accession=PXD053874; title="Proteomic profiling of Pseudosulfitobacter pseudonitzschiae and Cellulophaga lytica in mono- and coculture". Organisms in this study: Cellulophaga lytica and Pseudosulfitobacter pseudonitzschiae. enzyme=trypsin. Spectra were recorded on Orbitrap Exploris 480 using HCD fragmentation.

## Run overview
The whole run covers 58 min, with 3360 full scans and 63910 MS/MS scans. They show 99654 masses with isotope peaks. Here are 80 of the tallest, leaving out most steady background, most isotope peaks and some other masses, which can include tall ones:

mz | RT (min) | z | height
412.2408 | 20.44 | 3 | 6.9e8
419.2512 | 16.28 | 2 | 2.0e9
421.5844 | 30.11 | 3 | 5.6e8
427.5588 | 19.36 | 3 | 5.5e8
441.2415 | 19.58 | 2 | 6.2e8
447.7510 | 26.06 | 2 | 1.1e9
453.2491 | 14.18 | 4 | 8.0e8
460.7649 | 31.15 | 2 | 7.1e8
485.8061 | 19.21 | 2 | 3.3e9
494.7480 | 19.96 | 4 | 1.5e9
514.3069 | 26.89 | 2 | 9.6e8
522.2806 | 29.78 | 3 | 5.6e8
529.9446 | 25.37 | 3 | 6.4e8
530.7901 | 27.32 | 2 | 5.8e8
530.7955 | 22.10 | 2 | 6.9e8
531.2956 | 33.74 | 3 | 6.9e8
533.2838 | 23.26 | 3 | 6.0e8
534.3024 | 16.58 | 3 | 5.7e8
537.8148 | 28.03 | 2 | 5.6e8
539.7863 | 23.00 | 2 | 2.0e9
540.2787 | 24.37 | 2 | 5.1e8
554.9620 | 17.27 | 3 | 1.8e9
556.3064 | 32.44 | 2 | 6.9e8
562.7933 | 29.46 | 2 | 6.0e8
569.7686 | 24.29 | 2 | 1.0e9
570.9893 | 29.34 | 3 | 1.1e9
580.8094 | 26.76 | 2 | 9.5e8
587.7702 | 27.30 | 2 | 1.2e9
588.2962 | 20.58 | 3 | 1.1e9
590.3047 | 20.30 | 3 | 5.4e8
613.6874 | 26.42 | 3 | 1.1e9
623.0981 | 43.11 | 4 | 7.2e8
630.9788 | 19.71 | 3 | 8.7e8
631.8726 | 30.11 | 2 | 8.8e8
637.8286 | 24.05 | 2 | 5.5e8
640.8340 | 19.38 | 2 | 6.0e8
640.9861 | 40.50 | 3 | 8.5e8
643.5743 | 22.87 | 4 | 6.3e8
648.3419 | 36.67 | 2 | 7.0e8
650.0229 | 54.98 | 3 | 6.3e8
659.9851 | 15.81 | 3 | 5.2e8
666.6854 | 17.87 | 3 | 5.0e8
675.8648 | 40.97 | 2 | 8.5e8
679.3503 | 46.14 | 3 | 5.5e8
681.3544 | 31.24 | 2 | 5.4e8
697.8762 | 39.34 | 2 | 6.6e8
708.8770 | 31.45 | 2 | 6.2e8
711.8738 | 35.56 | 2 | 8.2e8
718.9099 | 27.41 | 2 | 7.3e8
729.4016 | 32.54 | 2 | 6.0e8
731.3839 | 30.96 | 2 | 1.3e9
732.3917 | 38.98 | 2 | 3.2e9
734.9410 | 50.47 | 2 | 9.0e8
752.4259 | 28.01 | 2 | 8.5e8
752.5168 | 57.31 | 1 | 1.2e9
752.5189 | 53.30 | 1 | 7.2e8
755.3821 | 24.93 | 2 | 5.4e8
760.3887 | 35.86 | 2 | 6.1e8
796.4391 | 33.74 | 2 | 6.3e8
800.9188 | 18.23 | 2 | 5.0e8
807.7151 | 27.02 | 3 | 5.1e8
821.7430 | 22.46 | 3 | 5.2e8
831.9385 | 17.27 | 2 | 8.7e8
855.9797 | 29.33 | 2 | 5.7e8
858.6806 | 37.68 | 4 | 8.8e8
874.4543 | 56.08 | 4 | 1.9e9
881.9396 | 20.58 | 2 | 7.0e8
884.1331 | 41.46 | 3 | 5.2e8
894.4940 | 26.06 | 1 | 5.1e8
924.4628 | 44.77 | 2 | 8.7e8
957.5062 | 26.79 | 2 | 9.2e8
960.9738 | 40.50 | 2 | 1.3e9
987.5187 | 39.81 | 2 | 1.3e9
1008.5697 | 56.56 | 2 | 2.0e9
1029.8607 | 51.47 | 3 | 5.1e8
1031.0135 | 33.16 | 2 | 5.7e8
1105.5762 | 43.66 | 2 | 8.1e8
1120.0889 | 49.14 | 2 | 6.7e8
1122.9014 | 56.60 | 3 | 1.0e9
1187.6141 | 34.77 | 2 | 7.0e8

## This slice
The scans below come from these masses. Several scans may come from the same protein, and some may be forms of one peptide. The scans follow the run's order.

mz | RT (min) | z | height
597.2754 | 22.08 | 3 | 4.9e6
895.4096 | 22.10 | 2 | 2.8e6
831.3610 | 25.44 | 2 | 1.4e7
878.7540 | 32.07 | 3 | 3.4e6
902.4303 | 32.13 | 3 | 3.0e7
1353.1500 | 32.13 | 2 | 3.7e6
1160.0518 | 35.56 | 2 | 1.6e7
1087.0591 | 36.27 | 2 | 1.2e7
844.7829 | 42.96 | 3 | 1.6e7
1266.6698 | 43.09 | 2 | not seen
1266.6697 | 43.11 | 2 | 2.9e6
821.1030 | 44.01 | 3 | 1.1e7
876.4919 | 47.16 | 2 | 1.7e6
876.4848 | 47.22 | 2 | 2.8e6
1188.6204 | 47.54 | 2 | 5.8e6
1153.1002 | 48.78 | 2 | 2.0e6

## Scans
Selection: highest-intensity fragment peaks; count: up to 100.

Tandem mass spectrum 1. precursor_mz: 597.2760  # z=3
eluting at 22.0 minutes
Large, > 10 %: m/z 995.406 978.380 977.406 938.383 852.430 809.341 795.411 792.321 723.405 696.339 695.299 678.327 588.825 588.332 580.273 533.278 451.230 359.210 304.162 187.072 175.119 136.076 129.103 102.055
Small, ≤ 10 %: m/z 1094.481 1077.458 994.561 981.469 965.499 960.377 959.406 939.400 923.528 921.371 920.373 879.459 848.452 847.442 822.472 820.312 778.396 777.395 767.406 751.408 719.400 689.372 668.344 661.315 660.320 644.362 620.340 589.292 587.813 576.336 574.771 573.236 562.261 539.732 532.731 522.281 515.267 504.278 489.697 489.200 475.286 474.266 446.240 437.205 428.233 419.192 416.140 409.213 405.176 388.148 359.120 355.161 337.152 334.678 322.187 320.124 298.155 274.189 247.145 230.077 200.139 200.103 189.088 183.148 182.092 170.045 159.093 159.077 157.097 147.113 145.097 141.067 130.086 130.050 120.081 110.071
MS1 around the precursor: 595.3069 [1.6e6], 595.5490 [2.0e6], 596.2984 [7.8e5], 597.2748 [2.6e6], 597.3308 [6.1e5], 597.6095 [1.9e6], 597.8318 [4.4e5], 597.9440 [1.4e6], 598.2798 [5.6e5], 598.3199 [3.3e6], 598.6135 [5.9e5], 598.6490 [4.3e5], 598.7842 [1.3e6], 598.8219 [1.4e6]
Fragment matches:
b6+: 696.34
y8+: 995.41
y6+: 809.34
Imm-Y: 136.08
y4+: 580.27
y3+: 451.23
y8-NH3+: 978.38
y5+: 695.30
b5+: 533.28
b7+: 795.41
int VG-CO: 129.10
y1+: 175.12
y7+: 938.38
Imm-E: 102.06
int GE: 187.07
b6-H2O+: 678.33
y6-NH3+: 792.32
b8+: 852.43
y2+: 304.16
b3+: 359.21
y8-H2O+: 977.41
y4-H2O+: 562.26
int GE-CO: 159.08
b9+: 981.47
int VSSY: 437.21
a6+: 668.34
b5-H2O+: 515.27
Imm-F: 120.08
y9+: 1094.48
y6++: 405.18
int ND: 230.08
y8-NH3++: 489.70
int END: 359.12
y9-NH3+: 1077.46
y8-H2O++: 489.20
int GEND: 416.14
y7-H2O+: 920.37
b4-H2O+: 428.23
b4+: 446.24
b7-H2O+: 777.40
int VG: 157.10
Assignment: KMVSSYVGENDEFER
How sure: 99%
Likely interfering peptide: QAATVFTTGVAK [z=2] - y1+ 147.11, b2+ 200.10, y5+ 475.29, y6+ 576.34, y7+ 723.41, y8+ 822.47, y10+ 994.56

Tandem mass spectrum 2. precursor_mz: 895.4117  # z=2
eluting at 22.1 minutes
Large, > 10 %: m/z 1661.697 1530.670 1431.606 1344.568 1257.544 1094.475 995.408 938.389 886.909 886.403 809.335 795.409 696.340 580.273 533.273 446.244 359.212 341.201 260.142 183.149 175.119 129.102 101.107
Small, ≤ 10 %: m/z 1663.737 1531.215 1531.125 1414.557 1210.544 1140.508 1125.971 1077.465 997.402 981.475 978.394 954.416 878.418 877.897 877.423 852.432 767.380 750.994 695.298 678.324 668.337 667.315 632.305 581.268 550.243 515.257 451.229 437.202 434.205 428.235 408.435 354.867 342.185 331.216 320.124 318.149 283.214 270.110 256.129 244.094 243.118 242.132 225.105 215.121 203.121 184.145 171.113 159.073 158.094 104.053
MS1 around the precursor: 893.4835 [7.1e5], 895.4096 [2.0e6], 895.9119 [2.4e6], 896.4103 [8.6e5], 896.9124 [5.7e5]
The same neutral mass as scan 1, at another charge and at about the same time. Shared peaks include scan 1's y1+, y3+, y4+, y5+, y6+, y7+, y8+ and y9+.
Fragment matches:
y8+: 995.41
y12+: 1431.61
y9+: 1094.48
y13+: 1530.67
b3+: 359.21
y11+: 1344.57
y10+: 1257.54
p-NH3++: 886.91
b7+: 795.41
y4+: 580.27
y1+: 175.12
b6+: 696.34
p-H2O++: 886.40
y6+: 809.34
y14+: 1661.70
b3-H2O+: 341.20
b2+: 260.14
b4+: 446.24
y7+: 938.39
b5+: 533.27
a1+: 101.11
y3+: 451.23
int VSSY: 437.20
b11+: 1210.54
b6-H2O+: 678.32
y5+: 695.30
a3+: 331.22
b2-H2O+: 242.13
b2-NH3+: 243.12
b4-H2O+: 428.24
b9+: 981.48
b5-H2O+: 515.26
y3-NH3+: 434.21
int EN: 244.09
Imm-M: 104.05
b8+: 852.43
y12-NH3+: 1414.56
y8-NH3+: 978.39
y9-NH3+: 1077.47
b3-NH3+: 342.19
y1-NH3+: 158.09
int MVS: 318.15
Assignment: KMVSSYVGENDEFER
How sure: 99%

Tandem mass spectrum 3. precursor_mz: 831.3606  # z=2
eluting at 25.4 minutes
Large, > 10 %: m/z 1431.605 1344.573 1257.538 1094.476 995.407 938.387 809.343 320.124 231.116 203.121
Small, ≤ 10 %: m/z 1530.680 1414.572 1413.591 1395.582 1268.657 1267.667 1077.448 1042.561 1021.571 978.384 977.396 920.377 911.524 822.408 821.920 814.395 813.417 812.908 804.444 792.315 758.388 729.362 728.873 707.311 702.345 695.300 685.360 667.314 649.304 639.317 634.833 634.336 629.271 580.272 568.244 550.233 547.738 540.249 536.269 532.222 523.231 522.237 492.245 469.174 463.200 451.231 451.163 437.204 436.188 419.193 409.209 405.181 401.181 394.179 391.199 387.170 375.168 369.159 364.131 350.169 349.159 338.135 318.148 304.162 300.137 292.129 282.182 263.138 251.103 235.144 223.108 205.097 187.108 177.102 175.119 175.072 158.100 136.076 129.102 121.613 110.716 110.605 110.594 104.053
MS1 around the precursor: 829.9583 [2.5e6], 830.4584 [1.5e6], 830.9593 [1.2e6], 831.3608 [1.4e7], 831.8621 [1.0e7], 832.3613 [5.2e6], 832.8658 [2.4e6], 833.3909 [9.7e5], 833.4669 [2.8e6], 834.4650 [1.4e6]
Compared with scan 1, this peptide measures about 128.10 Da lighter. Shared peaks include that scan's y2+, y3+, y4+, y5+, y6+, y7+, y8+ and y9+. Moved by the same mass: that scan's b3+ to 231.12 (b2+ here), b4+ to 318.15 (b3+ here), b5+ to 405.18 (b4+ here), b6+ to 568.24 (b5+ here), b7+ to 667.31 (b6+ here).
Fragment matches:
y8+: 995.41
y9+: 1094.48
a2+: 203.12
y12+: 1431.61
b2+: 231.12
y10+: 1257.54
y11+: 1344.57
y6+: 809.34
int SSY-H2O: 320.12
y7+: 938.39
b4-H2O+: 387.17
Imm-Y: 136.08
int SSY: 338.14
Imm-M: 104.05
b5-H2O+: 550.23
y4+: 580.27
b3+: 318.15
y1+: 175.12
int VSSY: 437.20
b5+: 568.24
a5+: 540.25
y3+: 451.23
y5+: 695.30
b3-H2O+: 300.14
y8-NH3+: 978.38
int YV-CO: 235.14
b4+: 405.18
int SY: 251.10
y2+: 304.16
y9++: 547.74
y8-H2O+: 977.40
int VS: 187.11
b6+: 667.31
b6-H2O+: 649.30
y9-NH3+: 1077.45
y12-NH3+: 1414.57
y12-H2O+: 1413.59
int SY-CO: 223.11
y7-H2O+: 920.38
int YV: 263.14
int SYV: 350.17
y13+: 1530.68
y6-NH3+: 792.32
y10++: 629.27
a6+: 639.32
int SS: 175.07
Assignment: MVSSYVGENDEFER
How sure: 99%

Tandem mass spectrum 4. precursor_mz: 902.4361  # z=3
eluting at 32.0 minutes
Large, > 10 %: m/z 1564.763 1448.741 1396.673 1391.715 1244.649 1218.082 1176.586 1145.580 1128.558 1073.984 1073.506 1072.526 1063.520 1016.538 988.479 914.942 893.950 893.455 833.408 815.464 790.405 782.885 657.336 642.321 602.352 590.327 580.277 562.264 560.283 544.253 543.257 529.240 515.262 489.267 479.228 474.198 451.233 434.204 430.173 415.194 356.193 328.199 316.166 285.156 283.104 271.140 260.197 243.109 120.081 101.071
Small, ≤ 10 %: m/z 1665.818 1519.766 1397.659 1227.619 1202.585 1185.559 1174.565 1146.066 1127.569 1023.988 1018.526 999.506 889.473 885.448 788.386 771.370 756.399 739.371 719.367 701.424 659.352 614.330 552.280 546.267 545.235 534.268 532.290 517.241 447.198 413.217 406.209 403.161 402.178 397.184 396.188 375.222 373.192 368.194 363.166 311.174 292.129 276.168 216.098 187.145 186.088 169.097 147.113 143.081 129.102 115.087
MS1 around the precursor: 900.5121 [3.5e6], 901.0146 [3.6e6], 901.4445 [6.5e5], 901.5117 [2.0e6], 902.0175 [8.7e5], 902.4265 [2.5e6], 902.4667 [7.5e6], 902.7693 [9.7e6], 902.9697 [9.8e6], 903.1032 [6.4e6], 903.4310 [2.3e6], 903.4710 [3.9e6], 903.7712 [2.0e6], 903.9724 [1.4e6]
Fragment matches:
y20++: 1072.53
y15+: 1564.76
y15++: 782.89
b6+: 562.26
b6-H2O+: 544.25
y11-NH3++: 580.28
y16++: 833.41
y11+: 1176.59
Imm-Q: 101.07
int FPA: 316.17
Imm-F: 120.08
y18++: 988.48
y7+: 790.41
y17++: 914.94
y10++: 560.28
b5+: 415.19
y5+: 590.33
int PAFY: 479.23
b3+: 271.14
y20-H2O++: 1063.52
y13+: 1396.67
y23++: 1218.08
a6+: 534.27
y21++: 1146.07
y16+: 1665.82
int SGF: 292.13
b2+: 143.08
y22++: 1174.57
b6-NH3+: 545.24
y8+: 889.47
y2+: 276.17
a2+: 115.09
y9+: 1018.53
y6+: 719.37
y19++: 1023.99
b5-H2O+: 397.18
Assignment: AAQSGFPAFYTPAGYGTEVAEGKETR
How sure: 99%
Likely interfering peptide: IGNAGFVENSNVINDLK [z=2] - y1+ 147.11, y2+ 260.20, b3+ 285.16, b4+ 356.19, y3+ 375.22, b5+ 413.22, y4+ 489.27, y5+ 602.35, b7+ 659.35, y6+ 701.42, y7+ 815.46, y9+ 1016.54, y10+ 1145.58, b12+ 1202.59, y11+ 1244.65, y12+ 1391.72, y13+ 1448.74

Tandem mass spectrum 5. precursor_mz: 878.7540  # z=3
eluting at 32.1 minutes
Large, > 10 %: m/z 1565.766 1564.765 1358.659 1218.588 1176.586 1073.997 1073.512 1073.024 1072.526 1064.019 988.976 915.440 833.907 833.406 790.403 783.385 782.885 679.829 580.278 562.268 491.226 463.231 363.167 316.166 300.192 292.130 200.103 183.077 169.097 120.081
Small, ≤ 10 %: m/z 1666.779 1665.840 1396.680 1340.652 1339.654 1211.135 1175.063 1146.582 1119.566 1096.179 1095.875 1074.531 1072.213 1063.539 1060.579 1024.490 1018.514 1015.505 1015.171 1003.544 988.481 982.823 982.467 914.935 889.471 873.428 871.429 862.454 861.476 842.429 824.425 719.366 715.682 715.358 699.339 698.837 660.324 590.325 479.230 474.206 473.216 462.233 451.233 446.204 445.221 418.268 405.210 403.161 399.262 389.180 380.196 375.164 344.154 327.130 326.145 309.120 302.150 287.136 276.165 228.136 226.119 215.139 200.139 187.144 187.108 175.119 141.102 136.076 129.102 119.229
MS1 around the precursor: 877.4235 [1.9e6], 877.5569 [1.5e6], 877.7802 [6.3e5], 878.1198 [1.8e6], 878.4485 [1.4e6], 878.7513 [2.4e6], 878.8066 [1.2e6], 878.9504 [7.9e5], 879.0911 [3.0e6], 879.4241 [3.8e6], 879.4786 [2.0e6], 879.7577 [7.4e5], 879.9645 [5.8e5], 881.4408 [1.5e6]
Against scan 4, the neutral mass is about 71.05 Da lighter. The peaks in common include scan 4's y13+, y15+, y15++, y16+, y16++, y17++, y18++ and y20++. Shifted by that mass: scan 4's b5+ to 344.15 (b4+ here), b6+ to 491.23 (b5+ here).
Fragment matches:
y15+ iso1: 1565.77
y15++ iso1: 783.39
y15+: 1564.77
y15++: 782.89
y20++: 1072.53
b2+: 200.10
y16++ iso1: 833.91
a5+: 463.23
int FPA: 316.17
Imm-F: 120.08
y11-NH3++: 580.28
int SGF: 292.13
y11+: 1176.59
b2-NH3+: 183.08
b5+: 491.23
y16++: 833.41
y20-NH3++: 1064.02
y7+: 790.40
y17++ iso1: 915.44
int PAFY: 479.23
y5+: 590.33
Imm-Y: 136.08
int GFP: 302.15
y1+: 175.12
int PAGYG: 446.20
y2+: 276.17
y17++: 914.94
y8+: 889.47
y13+: 1396.68
b4-H2O+: 326.15
int SGFP: 389.18
y6+: 719.37
b4+: 344.15
b5-H2O+: 473.22
y18++: 988.48
b3+: 287.14
y12+ iso1: 1340.65
y3+: 405.21
y12+: 1339.65
y9+: 1018.51
y13++ iso1: 699.34
y10+: 1119.57
y13++: 698.84
y16+: 1665.84
b4-NH3+: 327.13
b5-NH3+: 474.21
int PAG: 226.12
Assignment: AQSGFPAFYTPAGYGTEVAEGKETR
How sure: 99%

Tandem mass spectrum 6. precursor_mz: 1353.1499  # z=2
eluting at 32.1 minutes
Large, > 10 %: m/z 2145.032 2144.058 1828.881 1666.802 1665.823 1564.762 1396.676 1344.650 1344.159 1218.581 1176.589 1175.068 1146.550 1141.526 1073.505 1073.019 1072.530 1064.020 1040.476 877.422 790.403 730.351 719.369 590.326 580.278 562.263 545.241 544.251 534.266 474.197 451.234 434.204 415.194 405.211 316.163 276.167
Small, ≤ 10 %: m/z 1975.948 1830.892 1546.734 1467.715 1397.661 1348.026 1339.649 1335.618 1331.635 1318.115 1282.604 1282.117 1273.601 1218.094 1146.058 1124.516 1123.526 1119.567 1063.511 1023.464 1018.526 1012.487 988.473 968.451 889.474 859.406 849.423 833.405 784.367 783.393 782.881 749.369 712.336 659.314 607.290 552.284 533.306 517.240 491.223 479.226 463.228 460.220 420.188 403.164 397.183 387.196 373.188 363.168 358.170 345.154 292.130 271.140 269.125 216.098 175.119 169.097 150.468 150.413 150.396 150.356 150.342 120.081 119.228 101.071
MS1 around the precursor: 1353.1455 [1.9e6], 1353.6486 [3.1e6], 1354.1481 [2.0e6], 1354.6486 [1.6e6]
Same neutral mass as scan 4, at another charge and at about the same time. Recurring here: scan 4's y15+, y15++, y16+, y16++, y18++, y20++, y21++ and y23++.
Fragment matches:
y15+: 1564.76
y20++: 1072.53
b6+: 562.26
y16+: 1665.82
y5+: 590.33
p-NH3++: 1344.65
y11+: 1176.59
int PAFYT: 580.28
y7+: 790.40
a6+: 534.27
b5+: 415.19
b9+: 877.42
y13+: 1396.68
y21++ iso1: 1146.55
y17+: 1828.88
b8+: 730.35
b10+: 1040.48
b11+: 1141.53
b6-H2O+: 544.25
b6-NH3+: 545.24
y2+: 276.17
y3+: 405.21
y6+: 719.37
p-H2O++: 1344.16
int FPA: 316.16
y20-NH3++: 1064.02
y20+: 2144.06
int GFPA: 373.19
int PAFY: 479.23
y8+: 889.47
y21++: 1146.06
b3+: 271.14
y12+: 1339.65
int SGF: 292.13
y1+: 175.12
y23++: 1218.09
b5-H2O+: 397.18
y9+: 1018.53
y18+: 1975.95
y10+: 1119.57
y20-H2O++: 1063.51
b11-NH3+: 1124.52
b4+: 358.17
y18++: 988.47
y24-NH3++: 1273.60
b8-H2O+: 712.34
b11-H2O+: 1123.53
y24++: 1282.12
b7+: 659.31
a10+: 1012.49
y15++: 782.88
Imm-Q: 101.07
int QS: 216.10
y14+: 1467.72
Imm-F: 120.08
b10-NH3+: 1023.46
int PA: 169.10
a9+: 849.42
y16++: 833.41
y3-H2O+: 387.20
int QSGF: 420.19
y15-H2O+: 1546.73
y4+: 533.31
b9-H2O+: 859.41
Assignment: AAQSGFPAFYTPAGYGTEVAEGKETR
How sure: 99%

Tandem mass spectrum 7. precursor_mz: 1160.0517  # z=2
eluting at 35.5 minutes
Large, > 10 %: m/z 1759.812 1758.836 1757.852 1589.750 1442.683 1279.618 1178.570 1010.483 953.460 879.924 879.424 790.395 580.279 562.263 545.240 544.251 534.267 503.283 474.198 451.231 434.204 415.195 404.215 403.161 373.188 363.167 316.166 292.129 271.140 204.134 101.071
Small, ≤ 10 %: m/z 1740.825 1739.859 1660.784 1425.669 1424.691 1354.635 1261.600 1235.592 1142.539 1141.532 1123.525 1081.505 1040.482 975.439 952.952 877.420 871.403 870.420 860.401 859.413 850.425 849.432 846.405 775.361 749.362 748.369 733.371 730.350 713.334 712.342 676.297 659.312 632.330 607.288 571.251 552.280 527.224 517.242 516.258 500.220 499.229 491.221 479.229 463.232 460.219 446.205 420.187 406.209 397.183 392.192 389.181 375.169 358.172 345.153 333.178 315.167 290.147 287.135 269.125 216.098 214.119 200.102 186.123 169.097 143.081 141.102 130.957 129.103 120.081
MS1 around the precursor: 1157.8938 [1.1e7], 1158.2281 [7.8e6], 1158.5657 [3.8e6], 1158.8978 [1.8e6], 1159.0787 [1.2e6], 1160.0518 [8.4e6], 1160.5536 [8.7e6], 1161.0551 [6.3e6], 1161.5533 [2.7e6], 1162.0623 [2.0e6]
Compared with scan 6, the neutral mass is about 386.20 Da lighter. Recurring here: scan 6's b4+, b5+, b6+, b7+, b8+, b9+, b10+ and b11+. Moved by the same mass: scan 6's y5+ to 204.13 (y2+ here), y6+ to 333.18 (y3+ here), y7+ to 404.22 (y4+ here), y8+ to 503.28 (y5+ here), y9+ to 632.33 (y6+ here).
Fragment matches:
y12+: 1178.57
y17+: 1757.85
b6+: 562.26
y13+: 1279.62
y14+: 1442.68
y8+: 790.40
y10+: 1010.48
y17++ iso1: 879.92
b6-H2O+: 544.25
b5+: 415.20
y17++: 879.42
y9+: 953.46
a6+: 534.27
y4+: 404.22
int PAFYT: 580.28
y15+: 1589.75
b6-NH3+: 545.24
int FPA: 316.17
b3+: 271.14
int GFPA: 373.19
y2+: 204.13
Imm-Q: 101.07
y5+: 503.28
int SGF: 292.13
b9+: 877.42
b8+: 730.35
Imm-F: 120.08
int PAFY: 479.23
y3+: 333.18
int PA: 169.10
b10+: 1040.48
b5-H2O+: 397.18
y6+: 632.33
int AQS: 287.14
int QS: 216.10
int SGFP: 389.18
y17-H2O++: 870.42
b11+ iso1: 1142.54
b2+: 143.08
b4+: 358.17
y2-H2O+: 186.12
int AQ: 200.10
y16+: 1660.78
b11+: 1141.53
y18++: 952.95
int QSGF: 420.19
b7+: 659.31
y13-H2O+: 1261.60
int FPAF: 463.23
y7+: 733.37
int PAGYG: 446.21
y1-H2O+: 129.10
int AQS-H2O: 269.13
y17-NH3+: 1740.83
b8-H2O+: 712.34
y3-H2O+: 315.17
b9-NH3+: 860.40
b9-H2O+: 859.41
b11-H2O+: 1123.53
int PA-CO: 141.10
Assignment: AAQSGFPAFYTPAGYGTEVAEGK
How sure: 99%

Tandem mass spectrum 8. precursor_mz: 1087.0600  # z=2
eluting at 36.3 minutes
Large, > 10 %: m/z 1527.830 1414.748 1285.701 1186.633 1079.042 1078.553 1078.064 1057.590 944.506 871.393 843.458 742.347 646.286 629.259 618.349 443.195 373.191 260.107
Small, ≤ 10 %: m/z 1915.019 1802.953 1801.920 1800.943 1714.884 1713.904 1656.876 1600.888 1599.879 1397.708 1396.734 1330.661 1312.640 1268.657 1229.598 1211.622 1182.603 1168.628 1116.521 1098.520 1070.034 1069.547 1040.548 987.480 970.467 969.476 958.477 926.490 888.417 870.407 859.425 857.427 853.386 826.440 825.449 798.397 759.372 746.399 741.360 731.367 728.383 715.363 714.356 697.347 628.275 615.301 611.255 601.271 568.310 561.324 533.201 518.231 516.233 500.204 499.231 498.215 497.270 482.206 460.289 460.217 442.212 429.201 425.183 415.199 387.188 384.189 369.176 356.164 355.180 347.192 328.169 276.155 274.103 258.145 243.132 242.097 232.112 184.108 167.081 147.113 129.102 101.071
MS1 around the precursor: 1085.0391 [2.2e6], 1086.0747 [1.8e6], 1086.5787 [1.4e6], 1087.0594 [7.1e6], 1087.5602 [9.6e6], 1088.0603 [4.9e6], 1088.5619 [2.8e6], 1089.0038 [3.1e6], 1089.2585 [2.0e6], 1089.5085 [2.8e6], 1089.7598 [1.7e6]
Fragment matches:
y8+: 843.46
y11+: 1186.63
y9+: 944.51
p-NH3++: 1078.55
y12+: 1285.70
y10+: 1057.59
b2+: 260.11
y13+: 1414.75
p-H2O++: 1078.06
b3+: 373.19
b6-NH3+: 629.26
y6+: 618.35
y14+: 1527.83
b6+: 646.29
b7-NH3+: 742.35
b8-NH3+: 871.39
b4-NH3+: 443.20
a2+: 232.11
int SGE: 274.10
b8+: 888.42
y3+: 347.19
int LSGE: 387.19
b3-NH3+: 356.16
b6-H2O+: 628.28
b7+: 759.37
y17+: 1800.94
b9+: 987.48
b10+: 1116.52
y8-H2O+: 825.45
b3-H2O+: 355.18
b9-NH3+: 970.47
b8-H2O+: 870.41
b4-H2O+: 442.21
b12-H2O+: 1312.64
y16+: 1713.90
y11-H2O+: 1168.63
y8-NH3+: 826.44
y2+: 276.16
b2-H2O+: 242.10
y5+: 561.32
b9-H2O+: 969.48
b7-H2O+: 741.36
y13-H2O+: 1396.73
int PQGTLA: 568.31
b10-H2O+: 1098.52
b4+: 460.22
b11+: 1229.60
y1+: 147.11
y9-H2O+: 926.49
b12+: 1330.66
int EL: 243.13
y2-H2O+: 258.15
y13-NH3+: 1397.71
int TPQG: 384.19
y7+: 746.40
b5-H2O+: 499.23
y1-H2O+: 129.10
int GELE: 429.20
int PQGTL: 497.27
y15+: 1656.88
a1+: 101.07
Assignment: QMLSGELEVELTPQGTLAEK
How sure: 99%

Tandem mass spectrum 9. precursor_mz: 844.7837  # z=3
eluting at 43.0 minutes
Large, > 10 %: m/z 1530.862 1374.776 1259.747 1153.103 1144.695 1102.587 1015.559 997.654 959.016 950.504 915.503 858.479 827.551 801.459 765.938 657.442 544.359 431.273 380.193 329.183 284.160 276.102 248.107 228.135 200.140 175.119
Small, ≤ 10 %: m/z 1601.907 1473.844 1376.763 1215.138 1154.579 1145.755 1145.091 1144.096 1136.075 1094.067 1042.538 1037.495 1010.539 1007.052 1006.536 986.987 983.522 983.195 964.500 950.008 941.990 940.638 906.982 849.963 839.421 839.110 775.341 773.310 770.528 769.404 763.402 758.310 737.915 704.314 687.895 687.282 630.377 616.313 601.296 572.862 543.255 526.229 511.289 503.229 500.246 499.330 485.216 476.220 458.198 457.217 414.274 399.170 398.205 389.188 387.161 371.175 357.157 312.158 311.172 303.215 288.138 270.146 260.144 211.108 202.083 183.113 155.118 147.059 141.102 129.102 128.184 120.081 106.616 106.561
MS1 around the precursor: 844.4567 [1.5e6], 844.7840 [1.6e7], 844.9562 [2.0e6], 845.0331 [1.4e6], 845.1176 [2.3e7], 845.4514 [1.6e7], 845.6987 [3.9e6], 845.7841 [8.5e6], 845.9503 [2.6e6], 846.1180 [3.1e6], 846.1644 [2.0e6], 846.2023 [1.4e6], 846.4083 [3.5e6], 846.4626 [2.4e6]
Fragment matches:
a2+: 200.14
y18++: 959.02
y21++: 1153.10
b2+: 228.14
y19++: 1015.56
y20++: 1102.59
y7+: 827.55
y9+: 997.65
y12+: 1374.78
b3+: 329.18
int TC[+71.0371]: 276.10
y17++: 915.50
y14++: 765.94
y14+: 1530.86
y5+: 657.44
y16++: 858.48
y4+: 544.36
y15++: 801.46
y11+: 1259.75
y1+: 175.12
y18-NH3++: 950.50
int TC[+71.0371]-CO: 248.11
y3+: 431.27
b3-H2O+: 311.17
int C[+71.0371]I-CO: 260.14
y20-NH3++: 1094.07
y19-NH3++: 1007.05
y8+: 940.64
Imm-F: 120.08
b4-H2O+: 485.22
y10++: 572.86
y2+: 303.22
int SNNA: 387.16
y6+: 770.53
int ITC[+71.0371]: 389.19
y15+: 1601.91
y12++: 687.90
y11++: 630.38
b4+: 503.23
y18-H2O++: 950.01
int ITC[+71.0371]-H2O: 371.18
y13+: 1473.84
int C[+71.0371]I: 288.14
int SN: 202.08
int TC[+71.0371]IS: 476.22
b5+: 616.31
y7++: 414.27
y17-NH3++: 906.98
y16-NH3++: 849.96
y21-H2O++: 1144.10
b2-NH3+: 211.11
b3-NH3+: 312.16
y9++: 499.33
p-NH3+++: 839.11
Assignment: NITC[+71.0371]ISNNAGVDDFGLGLLLQKR
How sure: 90%

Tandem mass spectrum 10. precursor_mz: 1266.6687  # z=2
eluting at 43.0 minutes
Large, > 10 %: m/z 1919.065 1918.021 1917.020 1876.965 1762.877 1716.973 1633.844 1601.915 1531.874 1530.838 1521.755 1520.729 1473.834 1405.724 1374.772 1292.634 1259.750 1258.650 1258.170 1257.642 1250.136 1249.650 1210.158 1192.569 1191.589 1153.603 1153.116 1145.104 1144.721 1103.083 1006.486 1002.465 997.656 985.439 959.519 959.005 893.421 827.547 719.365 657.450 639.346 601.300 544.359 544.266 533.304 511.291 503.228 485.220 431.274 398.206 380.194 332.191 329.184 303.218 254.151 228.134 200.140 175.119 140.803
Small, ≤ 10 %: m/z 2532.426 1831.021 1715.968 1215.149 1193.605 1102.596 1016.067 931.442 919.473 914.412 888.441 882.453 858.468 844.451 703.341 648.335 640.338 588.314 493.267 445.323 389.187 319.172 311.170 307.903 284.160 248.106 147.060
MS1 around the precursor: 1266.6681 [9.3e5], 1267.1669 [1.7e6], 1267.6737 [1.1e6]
Same neutral mass as scan 9, in a different charge state and at about the same time. Shared peaks include scan 9's y12+, y13+, y14+, y15+, y16++, y18++, y20++ and y21++.
Fragment matches:
p-NH3++: 1258.17
y10+: 1144.72
y7+: 827.55
y12+: 1374.77
b2+: 228.13
y1+: 175.12
y14+: 1530.84
y11+: 1259.75
y21++: 1153.12
y9+: 997.66
y4+: 544.36
y15+: 1601.92
a2+: 200.14
y18+ iso1: 1918.02
y3+: 431.27
b4-H2O+: 485.22
b4+: 503.23
b9+: 1002.47
b3+: 329.18
y18+: 1917.02
y5+: 657.45
p-H2O++: 1257.64
y18++: 959.01
y16+ iso1: 1716.97
y2+: 303.22
y13+: 1473.83
b9-NH3+: 985.44
y20++: 1102.60
b6+: 703.34
b8+: 931.44
b8-NH3+: 914.41
y16++: 858.47
y16+: 1715.97
int ITC[+71.0371]: 389.19
b3-H2O+: 311.17
Assignment: NITC[+71.0371]ISNNAGVDDFGLGLLLQKR
How sure: 90%

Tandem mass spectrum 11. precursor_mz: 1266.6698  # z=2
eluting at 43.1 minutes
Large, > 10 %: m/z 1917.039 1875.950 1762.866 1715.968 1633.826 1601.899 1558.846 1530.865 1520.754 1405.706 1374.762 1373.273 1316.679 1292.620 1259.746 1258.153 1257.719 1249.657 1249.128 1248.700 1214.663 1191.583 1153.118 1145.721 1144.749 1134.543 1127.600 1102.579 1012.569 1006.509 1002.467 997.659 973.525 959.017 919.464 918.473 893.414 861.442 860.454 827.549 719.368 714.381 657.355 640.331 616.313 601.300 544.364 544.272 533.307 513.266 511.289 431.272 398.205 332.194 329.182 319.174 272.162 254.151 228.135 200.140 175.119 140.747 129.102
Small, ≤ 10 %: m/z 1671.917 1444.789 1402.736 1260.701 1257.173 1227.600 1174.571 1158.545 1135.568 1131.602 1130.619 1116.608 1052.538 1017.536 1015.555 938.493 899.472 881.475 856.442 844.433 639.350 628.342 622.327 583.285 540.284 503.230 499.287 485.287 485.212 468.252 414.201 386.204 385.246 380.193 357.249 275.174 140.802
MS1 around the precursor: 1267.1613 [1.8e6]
The same precursor as scan 10 and at about the same time. Shared peaks include that scan's y9+, y11+, y12+, y14+, y15+, y18+, y18++ and y20++.
Fragment matches:
p-NH3++: 1258.15
y1+: 175.12
y14+: 1530.87
y11+: 1259.75
y12+: 1374.76
b2+: 228.14
y18+: 1917.04
y20++: 1102.58
y3+: 431.27
y9+: 997.66
y7+: 827.55
b9+: 1002.47
y15+: 1601.90
y4+: 544.36
y18++: 959.02
b5+: 616.31
a2+: 200.14
b3+: 329.18
b4-H2O+: 485.21
y19++: 1015.56
b4+: 503.23
b11+: 1158.55
Assignment: NITC[+71.0371]ISNNAGVDDFGLGLLLQKR
How sure: 90%

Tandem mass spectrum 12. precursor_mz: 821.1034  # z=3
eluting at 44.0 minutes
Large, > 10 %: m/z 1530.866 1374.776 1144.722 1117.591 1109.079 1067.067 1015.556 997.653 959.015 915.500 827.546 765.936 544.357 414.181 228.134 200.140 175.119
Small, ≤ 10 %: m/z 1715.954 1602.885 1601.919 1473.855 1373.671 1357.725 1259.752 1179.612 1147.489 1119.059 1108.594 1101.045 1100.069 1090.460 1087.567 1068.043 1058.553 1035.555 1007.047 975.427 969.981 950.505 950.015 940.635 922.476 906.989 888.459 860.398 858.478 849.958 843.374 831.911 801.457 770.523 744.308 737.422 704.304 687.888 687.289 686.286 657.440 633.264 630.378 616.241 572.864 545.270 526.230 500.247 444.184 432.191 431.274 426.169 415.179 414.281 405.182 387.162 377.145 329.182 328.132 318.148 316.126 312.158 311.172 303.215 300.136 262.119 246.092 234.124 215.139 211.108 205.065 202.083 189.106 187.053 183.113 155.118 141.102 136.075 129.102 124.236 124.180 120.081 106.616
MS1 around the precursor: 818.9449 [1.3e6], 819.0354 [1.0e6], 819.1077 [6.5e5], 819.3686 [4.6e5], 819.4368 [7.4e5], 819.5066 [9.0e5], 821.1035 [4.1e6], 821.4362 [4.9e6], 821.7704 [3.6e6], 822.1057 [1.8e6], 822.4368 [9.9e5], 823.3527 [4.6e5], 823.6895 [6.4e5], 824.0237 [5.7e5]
Compared with scan 10, this peptide measures about 71.03 Da lighter. The peaks in common include that scan's y11+, y12+, y13+, y14+, y15+, y16+, y16++ and y18++. Shifted by that mass, divided by the ion's charge: scan 10's b4+ to 432.19, b8+ to 860.40, y20++ to 1067.07, y21++ to 1117.59.
Fragment matches:
a2+: 200.14
y21++: 1117.59
y18++: 959.02
b2+: 228.13
y7+: 827.55
y20++: 1067.07
y12+: 1374.78
y14++: 765.94
y9+: 997.65
y10+: 1144.72
y14+: 1530.87
y19++: 1015.56
y21-NH3++: 1109.08
y17++: 915.50
b4-H2O+: 414.18
y4+: 544.36
y1+: 175.12
y15++: 801.46
y5+: 657.44
y11+: 1259.75
b3+: 329.18
y16++: 858.48
y18-NH3++: 950.51
y3+: 431.27
b4+: 432.19
y2+: 303.22
Imm-F: 120.08
y20-NH3++: 1058.55
int SNNA: 387.16
y8+: 940.64
int TC-H2O: 187.05
y12++: 687.89
b3-H2O+: 311.17
y15+: 1601.92
y17-NH3++: 906.99
int TC: 205.07
y6+: 770.52
y18-H2O++: 950.02
y13+: 1473.86
y19-NH3++: 1007.05
int ITC-H2O: 300.14
int SN: 202.08
y13++: 737.42
y10++: 572.86
b3-NH3+: 312.16
b8+: 860.40
int IT: 215.14
y16-NH3++: 849.96
b5+: 545.27
b8-NH3+: 843.37
y11++: 630.38
int SNN: 316.13
int ITC: 318.15
b2-NH3+: 211.11
y16+: 1715.95
y7++: 414.28
int TCIS: 405.18
Assignment: NITCISNNAGVDDFGLGLLLQKR
How sure: 90%

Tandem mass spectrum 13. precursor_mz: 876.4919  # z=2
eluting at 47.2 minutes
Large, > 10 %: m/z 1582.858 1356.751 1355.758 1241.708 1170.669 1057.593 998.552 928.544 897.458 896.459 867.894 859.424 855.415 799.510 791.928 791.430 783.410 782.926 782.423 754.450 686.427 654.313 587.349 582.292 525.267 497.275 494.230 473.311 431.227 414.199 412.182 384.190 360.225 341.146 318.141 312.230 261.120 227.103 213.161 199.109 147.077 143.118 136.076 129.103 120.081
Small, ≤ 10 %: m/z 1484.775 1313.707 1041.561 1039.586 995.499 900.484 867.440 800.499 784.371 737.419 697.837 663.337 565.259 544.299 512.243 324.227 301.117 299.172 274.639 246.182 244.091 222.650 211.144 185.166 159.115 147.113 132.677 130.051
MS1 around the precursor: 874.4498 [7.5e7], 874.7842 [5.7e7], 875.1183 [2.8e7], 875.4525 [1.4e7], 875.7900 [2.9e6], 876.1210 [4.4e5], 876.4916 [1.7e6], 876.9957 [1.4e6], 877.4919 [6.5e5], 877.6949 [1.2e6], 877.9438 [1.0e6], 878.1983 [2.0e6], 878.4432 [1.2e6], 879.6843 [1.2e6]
Fragment matches:
y14++ iso1: 791.93
y14++: 791.43
y9+: 1057.59
int PENA: 412.18
y10+: 1170.67
int PEN: 341.15
int PE: 227.10
y5+: 587.35
y8+: 928.54
int PENAI: 525.27
y6+: 686.43
y11+: 1241.71
y12+ iso1: 1356.75
y12+: 1355.76
int PE-CO: 199.11
a2+: 143.12
y7+: 799.51
y3+: 360.23
y14-NH3++: 782.93
int LV: 213.16
y1-H2O+: 129.10
b6+: 582.29
int PENAIE: 654.31
y14-H2O++: 782.42
y4+: 473.31
b5-NH3+: 494.23
int LV-CO: 185.17
y1+: 147.11
b6-NH3+: 565.26
int EN: 244.09
y9-H2O+: 1039.59
y2+: 246.18
y13+: 1484.78
int NAI: 299.17
int IP: 211.14
Assignment: GIPENAIEELVNLNVK
How sure: 90%

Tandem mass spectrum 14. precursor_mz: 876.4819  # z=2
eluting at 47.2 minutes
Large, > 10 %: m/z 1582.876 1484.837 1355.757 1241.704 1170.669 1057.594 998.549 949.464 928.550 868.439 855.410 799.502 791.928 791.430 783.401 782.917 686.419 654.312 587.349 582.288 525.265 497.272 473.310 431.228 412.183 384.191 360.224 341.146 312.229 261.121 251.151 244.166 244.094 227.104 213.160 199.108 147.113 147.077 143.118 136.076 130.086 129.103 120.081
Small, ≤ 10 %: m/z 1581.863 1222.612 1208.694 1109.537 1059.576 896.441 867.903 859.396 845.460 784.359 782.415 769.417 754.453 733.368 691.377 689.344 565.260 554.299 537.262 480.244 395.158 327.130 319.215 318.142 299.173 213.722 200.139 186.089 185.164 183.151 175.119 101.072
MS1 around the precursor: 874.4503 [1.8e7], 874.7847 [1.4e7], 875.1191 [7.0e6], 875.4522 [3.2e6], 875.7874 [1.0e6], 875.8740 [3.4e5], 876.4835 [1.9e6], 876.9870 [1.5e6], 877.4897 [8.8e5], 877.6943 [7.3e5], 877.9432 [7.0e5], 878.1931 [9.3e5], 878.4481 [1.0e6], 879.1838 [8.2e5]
Same precursor as scan 13 and at about the same time. Shared peaks include that scan's y6+, y7+, y8+, y9+, y10+, y11+, y12+ and y14++.
Fragment matches:
y9+: 1057.59
y14++ iso1: 791.93
y14++: 791.43
int PENA: 412.18
y10+: 1170.67
int PEN: 341.15
int PE: 227.10
y5+: 587.35
y8+: 928.55
y12+: 1355.76
int PENAI: 525.27
y1-H2O+: 129.10
y7+: 799.50
y6+: 686.42
y3+: 360.22
y11+: 1241.70
a2+: 143.12
int PE-CO: 199.11
y4+: 473.31
int LV: 213.16
b6+: 582.29
y1+: 147.11
y14-NH3++: 782.92
int PENAIE: 654.31
y14+ iso1: 1582.88
int EN: 244.09
y1-NH3+: 130.09
y14+: 1581.86
b6-NH3+: 565.26
int NAI: 299.17
y14-H2O++: 782.42
int NA: 186.09
int LV-CO: 185.16
Assignment: GIPENAIEELVNLNVK
How sure: 99%

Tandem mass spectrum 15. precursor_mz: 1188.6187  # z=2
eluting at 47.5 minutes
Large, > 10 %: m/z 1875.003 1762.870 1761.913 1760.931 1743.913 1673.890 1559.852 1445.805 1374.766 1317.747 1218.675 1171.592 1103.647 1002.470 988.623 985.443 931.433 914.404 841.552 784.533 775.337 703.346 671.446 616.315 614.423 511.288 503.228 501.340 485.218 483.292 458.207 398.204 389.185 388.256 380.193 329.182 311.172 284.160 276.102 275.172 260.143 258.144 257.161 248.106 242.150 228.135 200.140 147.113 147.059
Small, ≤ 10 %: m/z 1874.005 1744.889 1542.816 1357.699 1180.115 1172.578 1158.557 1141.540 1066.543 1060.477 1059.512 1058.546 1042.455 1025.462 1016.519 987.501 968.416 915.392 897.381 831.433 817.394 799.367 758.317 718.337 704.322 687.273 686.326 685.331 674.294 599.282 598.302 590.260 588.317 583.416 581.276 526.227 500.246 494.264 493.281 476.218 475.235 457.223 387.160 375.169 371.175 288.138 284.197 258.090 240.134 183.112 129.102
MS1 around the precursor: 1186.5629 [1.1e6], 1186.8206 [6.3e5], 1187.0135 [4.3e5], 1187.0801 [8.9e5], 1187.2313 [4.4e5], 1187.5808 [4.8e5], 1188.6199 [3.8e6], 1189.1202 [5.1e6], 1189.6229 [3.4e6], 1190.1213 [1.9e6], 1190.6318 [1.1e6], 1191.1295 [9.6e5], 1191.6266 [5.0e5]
Against scan 10, this peptide measures about 156.10 Da lighter. The peaks in common include that scan's b2+, b3+, b4+, b6+, b8+ and b9+. Moved by the same mass: scan 10's y2+ to 147.11 (y1+ here), y3+ to 275.17 (y2+ here), y4+ to 388.26 (y3+ here), y5+ to 501.34 (y4+ here), y7+ to 671.45 (y6+ here).
Fragment matches:
y13+: 1374.77
b2+: 228.14
y6+: 671.45
y11+: 1218.68
y8+: 841.55
y3+: 388.26
y4+: 501.34
y17+: 1760.93
a2+: 200.14
y14+: 1445.81
y9+: 988.62
b3+: 329.18
y2+: 275.17
b4-H2O+: 485.22
b4+: 503.23
y10+: 1103.65
int TC[+71.0371]: 276.10
b3-H2O+: 311.17
y15+: 1559.85
y2-NH3+: 258.14
b9+: 1002.47
y12+: 1317.75
y16+: 1673.89
b5+: 616.32
b9-NH3+: 985.44
y7+: 784.53
y2-H2O+: 257.16
y5+: 614.42
b8-NH3+: 914.40
b6+: 703.35
int ITC[+71.0371]: 389.19
b8+: 931.43
int C[+71.0371]I-CO: 260.14
y1+: 147.11
int TC[+71.0371]-CO: 248.11
y18+ iso1: 1875.00
int LQ: 242.15
int TC[+71.0371]IS: 476.22
b6-NH3+: 686.33
a5+: 588.32
y18+: 1874.01
b11-NH3+: 1141.54
b7+: 817.39
b10-NH3+: 1042.46
y1-H2O+: 129.10
int C[+71.0371]I: 288.14
a4+: 475.24
int C[+71.0371]IS: 375.17
p-NH3++: 1180.12
y15-NH3+: 1542.82
y20-NH3++: 1066.54
b5-NH3+: 599.28
b6-H2O+: 685.33
int ITC[+71.0371]-H2O: 371.18
int TC[+71.0371]-H2O: 258.09
b11+: 1158.56
b5-H2O+: 598.30
int LGL: 284.20
int SNNA: 387.16
Assignment: NITC[+71.0371]ISNNAGVDDFGLGLLLQK
How sure: 90%

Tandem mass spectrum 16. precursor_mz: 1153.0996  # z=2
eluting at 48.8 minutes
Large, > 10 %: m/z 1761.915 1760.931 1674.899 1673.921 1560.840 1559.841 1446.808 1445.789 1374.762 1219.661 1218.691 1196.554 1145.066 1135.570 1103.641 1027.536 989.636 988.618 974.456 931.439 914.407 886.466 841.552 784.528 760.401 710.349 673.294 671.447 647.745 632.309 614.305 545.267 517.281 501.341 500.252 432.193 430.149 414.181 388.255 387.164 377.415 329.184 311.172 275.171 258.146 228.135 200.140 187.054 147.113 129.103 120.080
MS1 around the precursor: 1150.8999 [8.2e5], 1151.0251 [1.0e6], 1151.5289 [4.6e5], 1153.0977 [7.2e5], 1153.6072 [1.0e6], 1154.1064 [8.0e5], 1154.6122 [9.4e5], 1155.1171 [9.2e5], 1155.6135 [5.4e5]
Relative to scan 15, the neutral mass is about 71.04 Da lighter. The peaks in common include that scan's y8+, y9+, y10+, y11+, y13+, y14+, y15+ and y17+. Moved by the same mass: that scan's b4+ to 432.19, b5+ to 545.27, b6+ to 632.31, b9+ to 931.44.
Fragment matches:
b4-H2O+: 414.18
y13+: 1374.76
b2+: 228.14
y11+: 1218.69
a2+: 200.14
y3+: 388.26
y6+: 671.45
y4+: 501.34
y8+: 841.55
b4+: 432.19
y9+: 988.62
y17+: 1760.93
y15+ iso1: 1560.84
y14+: 1445.79
y10+: 1103.64
y15+: 1559.84
b9+: 931.44
b3+: 329.18
y2+: 275.17
y1+: 147.11
b5+: 545.27
b9-NH3+: 914.41
y1-H2O+: 129.10
Imm-F: 120.08
y7+: 784.53
y2-NH3+: 258.15
b3-H2O+: 311.17
a5+: 517.28
b6+: 632.31
int SNNA: 387.16
b6-H2O+: 614.31
Assignment: NITCISNNAGVDDFGLGLLLQK
How sure: 90%

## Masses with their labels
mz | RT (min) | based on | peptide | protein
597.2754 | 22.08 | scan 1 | KMVSSYVGENDEFER | 3-oxoacid CoA-transferase, A subunit (F0RHX5)
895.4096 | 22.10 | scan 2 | KMVSSYVGENDEFER | 3-oxoacid CoA-transferase, A subunit (F0RHX5)
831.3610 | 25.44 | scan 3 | MVSSYVGENDEFER | 3-oxoacid CoA-transferase, A subunit (F0RHX5)
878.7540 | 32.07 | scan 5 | AQSGFPAFYTPAGYGTEVAEGKETR | 3-oxoacid CoA-transferase, A subunit (F0RHX5)
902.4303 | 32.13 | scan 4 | AAQSGFPAFYTPAGYGTEVAEGKETR | 3-oxoacid CoA-transferase, A subunit (F0RHX5)
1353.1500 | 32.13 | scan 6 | AAQSGFPAFYTPAGYGTEVAEGKETR | 3-oxoacid CoA-transferase, A subunit (F0RHX5)
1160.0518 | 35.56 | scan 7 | AAQSGFPAFYTPAGYGTEVAEGK | 3-oxoacid CoA-transferase, A subunit (F0RHX5)
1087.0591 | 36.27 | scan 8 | QMLSGELEVELTPQGTLAEK | 3-oxoacid CoA-transferase, A subunit (F0RHX5)
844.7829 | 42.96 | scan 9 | NITC[+71.0371]ISNNAGVDDFGLGLLLQKR | 3-oxoacid CoA-transferase, A subunit (F0RHX5)
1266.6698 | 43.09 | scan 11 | NITC[+71.0371]ISNNAGVDDFGLGLLLQKR | 3-oxoacid CoA-transferase, A subunit (F0RHX5)
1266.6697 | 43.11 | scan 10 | NITC[+71.0371]ISNNAGVDDFGLGLLLQKR | 3-oxoacid CoA-transferase, A subunit (F0RHX5)
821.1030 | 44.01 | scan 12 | NITCISNNAGVDDFGLGLLLQKR | 3-oxoacid CoA-transferase, A subunit (F0RHX5)
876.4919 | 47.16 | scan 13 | GIPENAIEELVNLNVK | 3-oxoacid CoA-transferase, A subunit (F0RHX5)
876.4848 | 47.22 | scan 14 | GIPENAIEELVNLNVK | 3-oxoacid CoA-transferase, A subunit (F0RHX5)
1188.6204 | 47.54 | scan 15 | NITC[+71.0371]ISNNAGVDDFGLGLLLQK | 3-oxoacid CoA-transferase, A subunit (F0RHX5)
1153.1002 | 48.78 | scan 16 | NITCISNNAGVDDFGLGLLLQK | 3-oxoacid CoA-transferase, A subunit (F0RHX5)

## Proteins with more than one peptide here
- Scans 1, 2, 3, 4, 5, 6, 7, 8, 9, 10, 11, 12, 13, 14, 15 and 16: 9 peptides of 3-oxoacid CoA-transferase, A subunit (Celly_1412, F0RHX5). These scans cover residues 31-69, 73-107 and 110-135 of its 233 residues.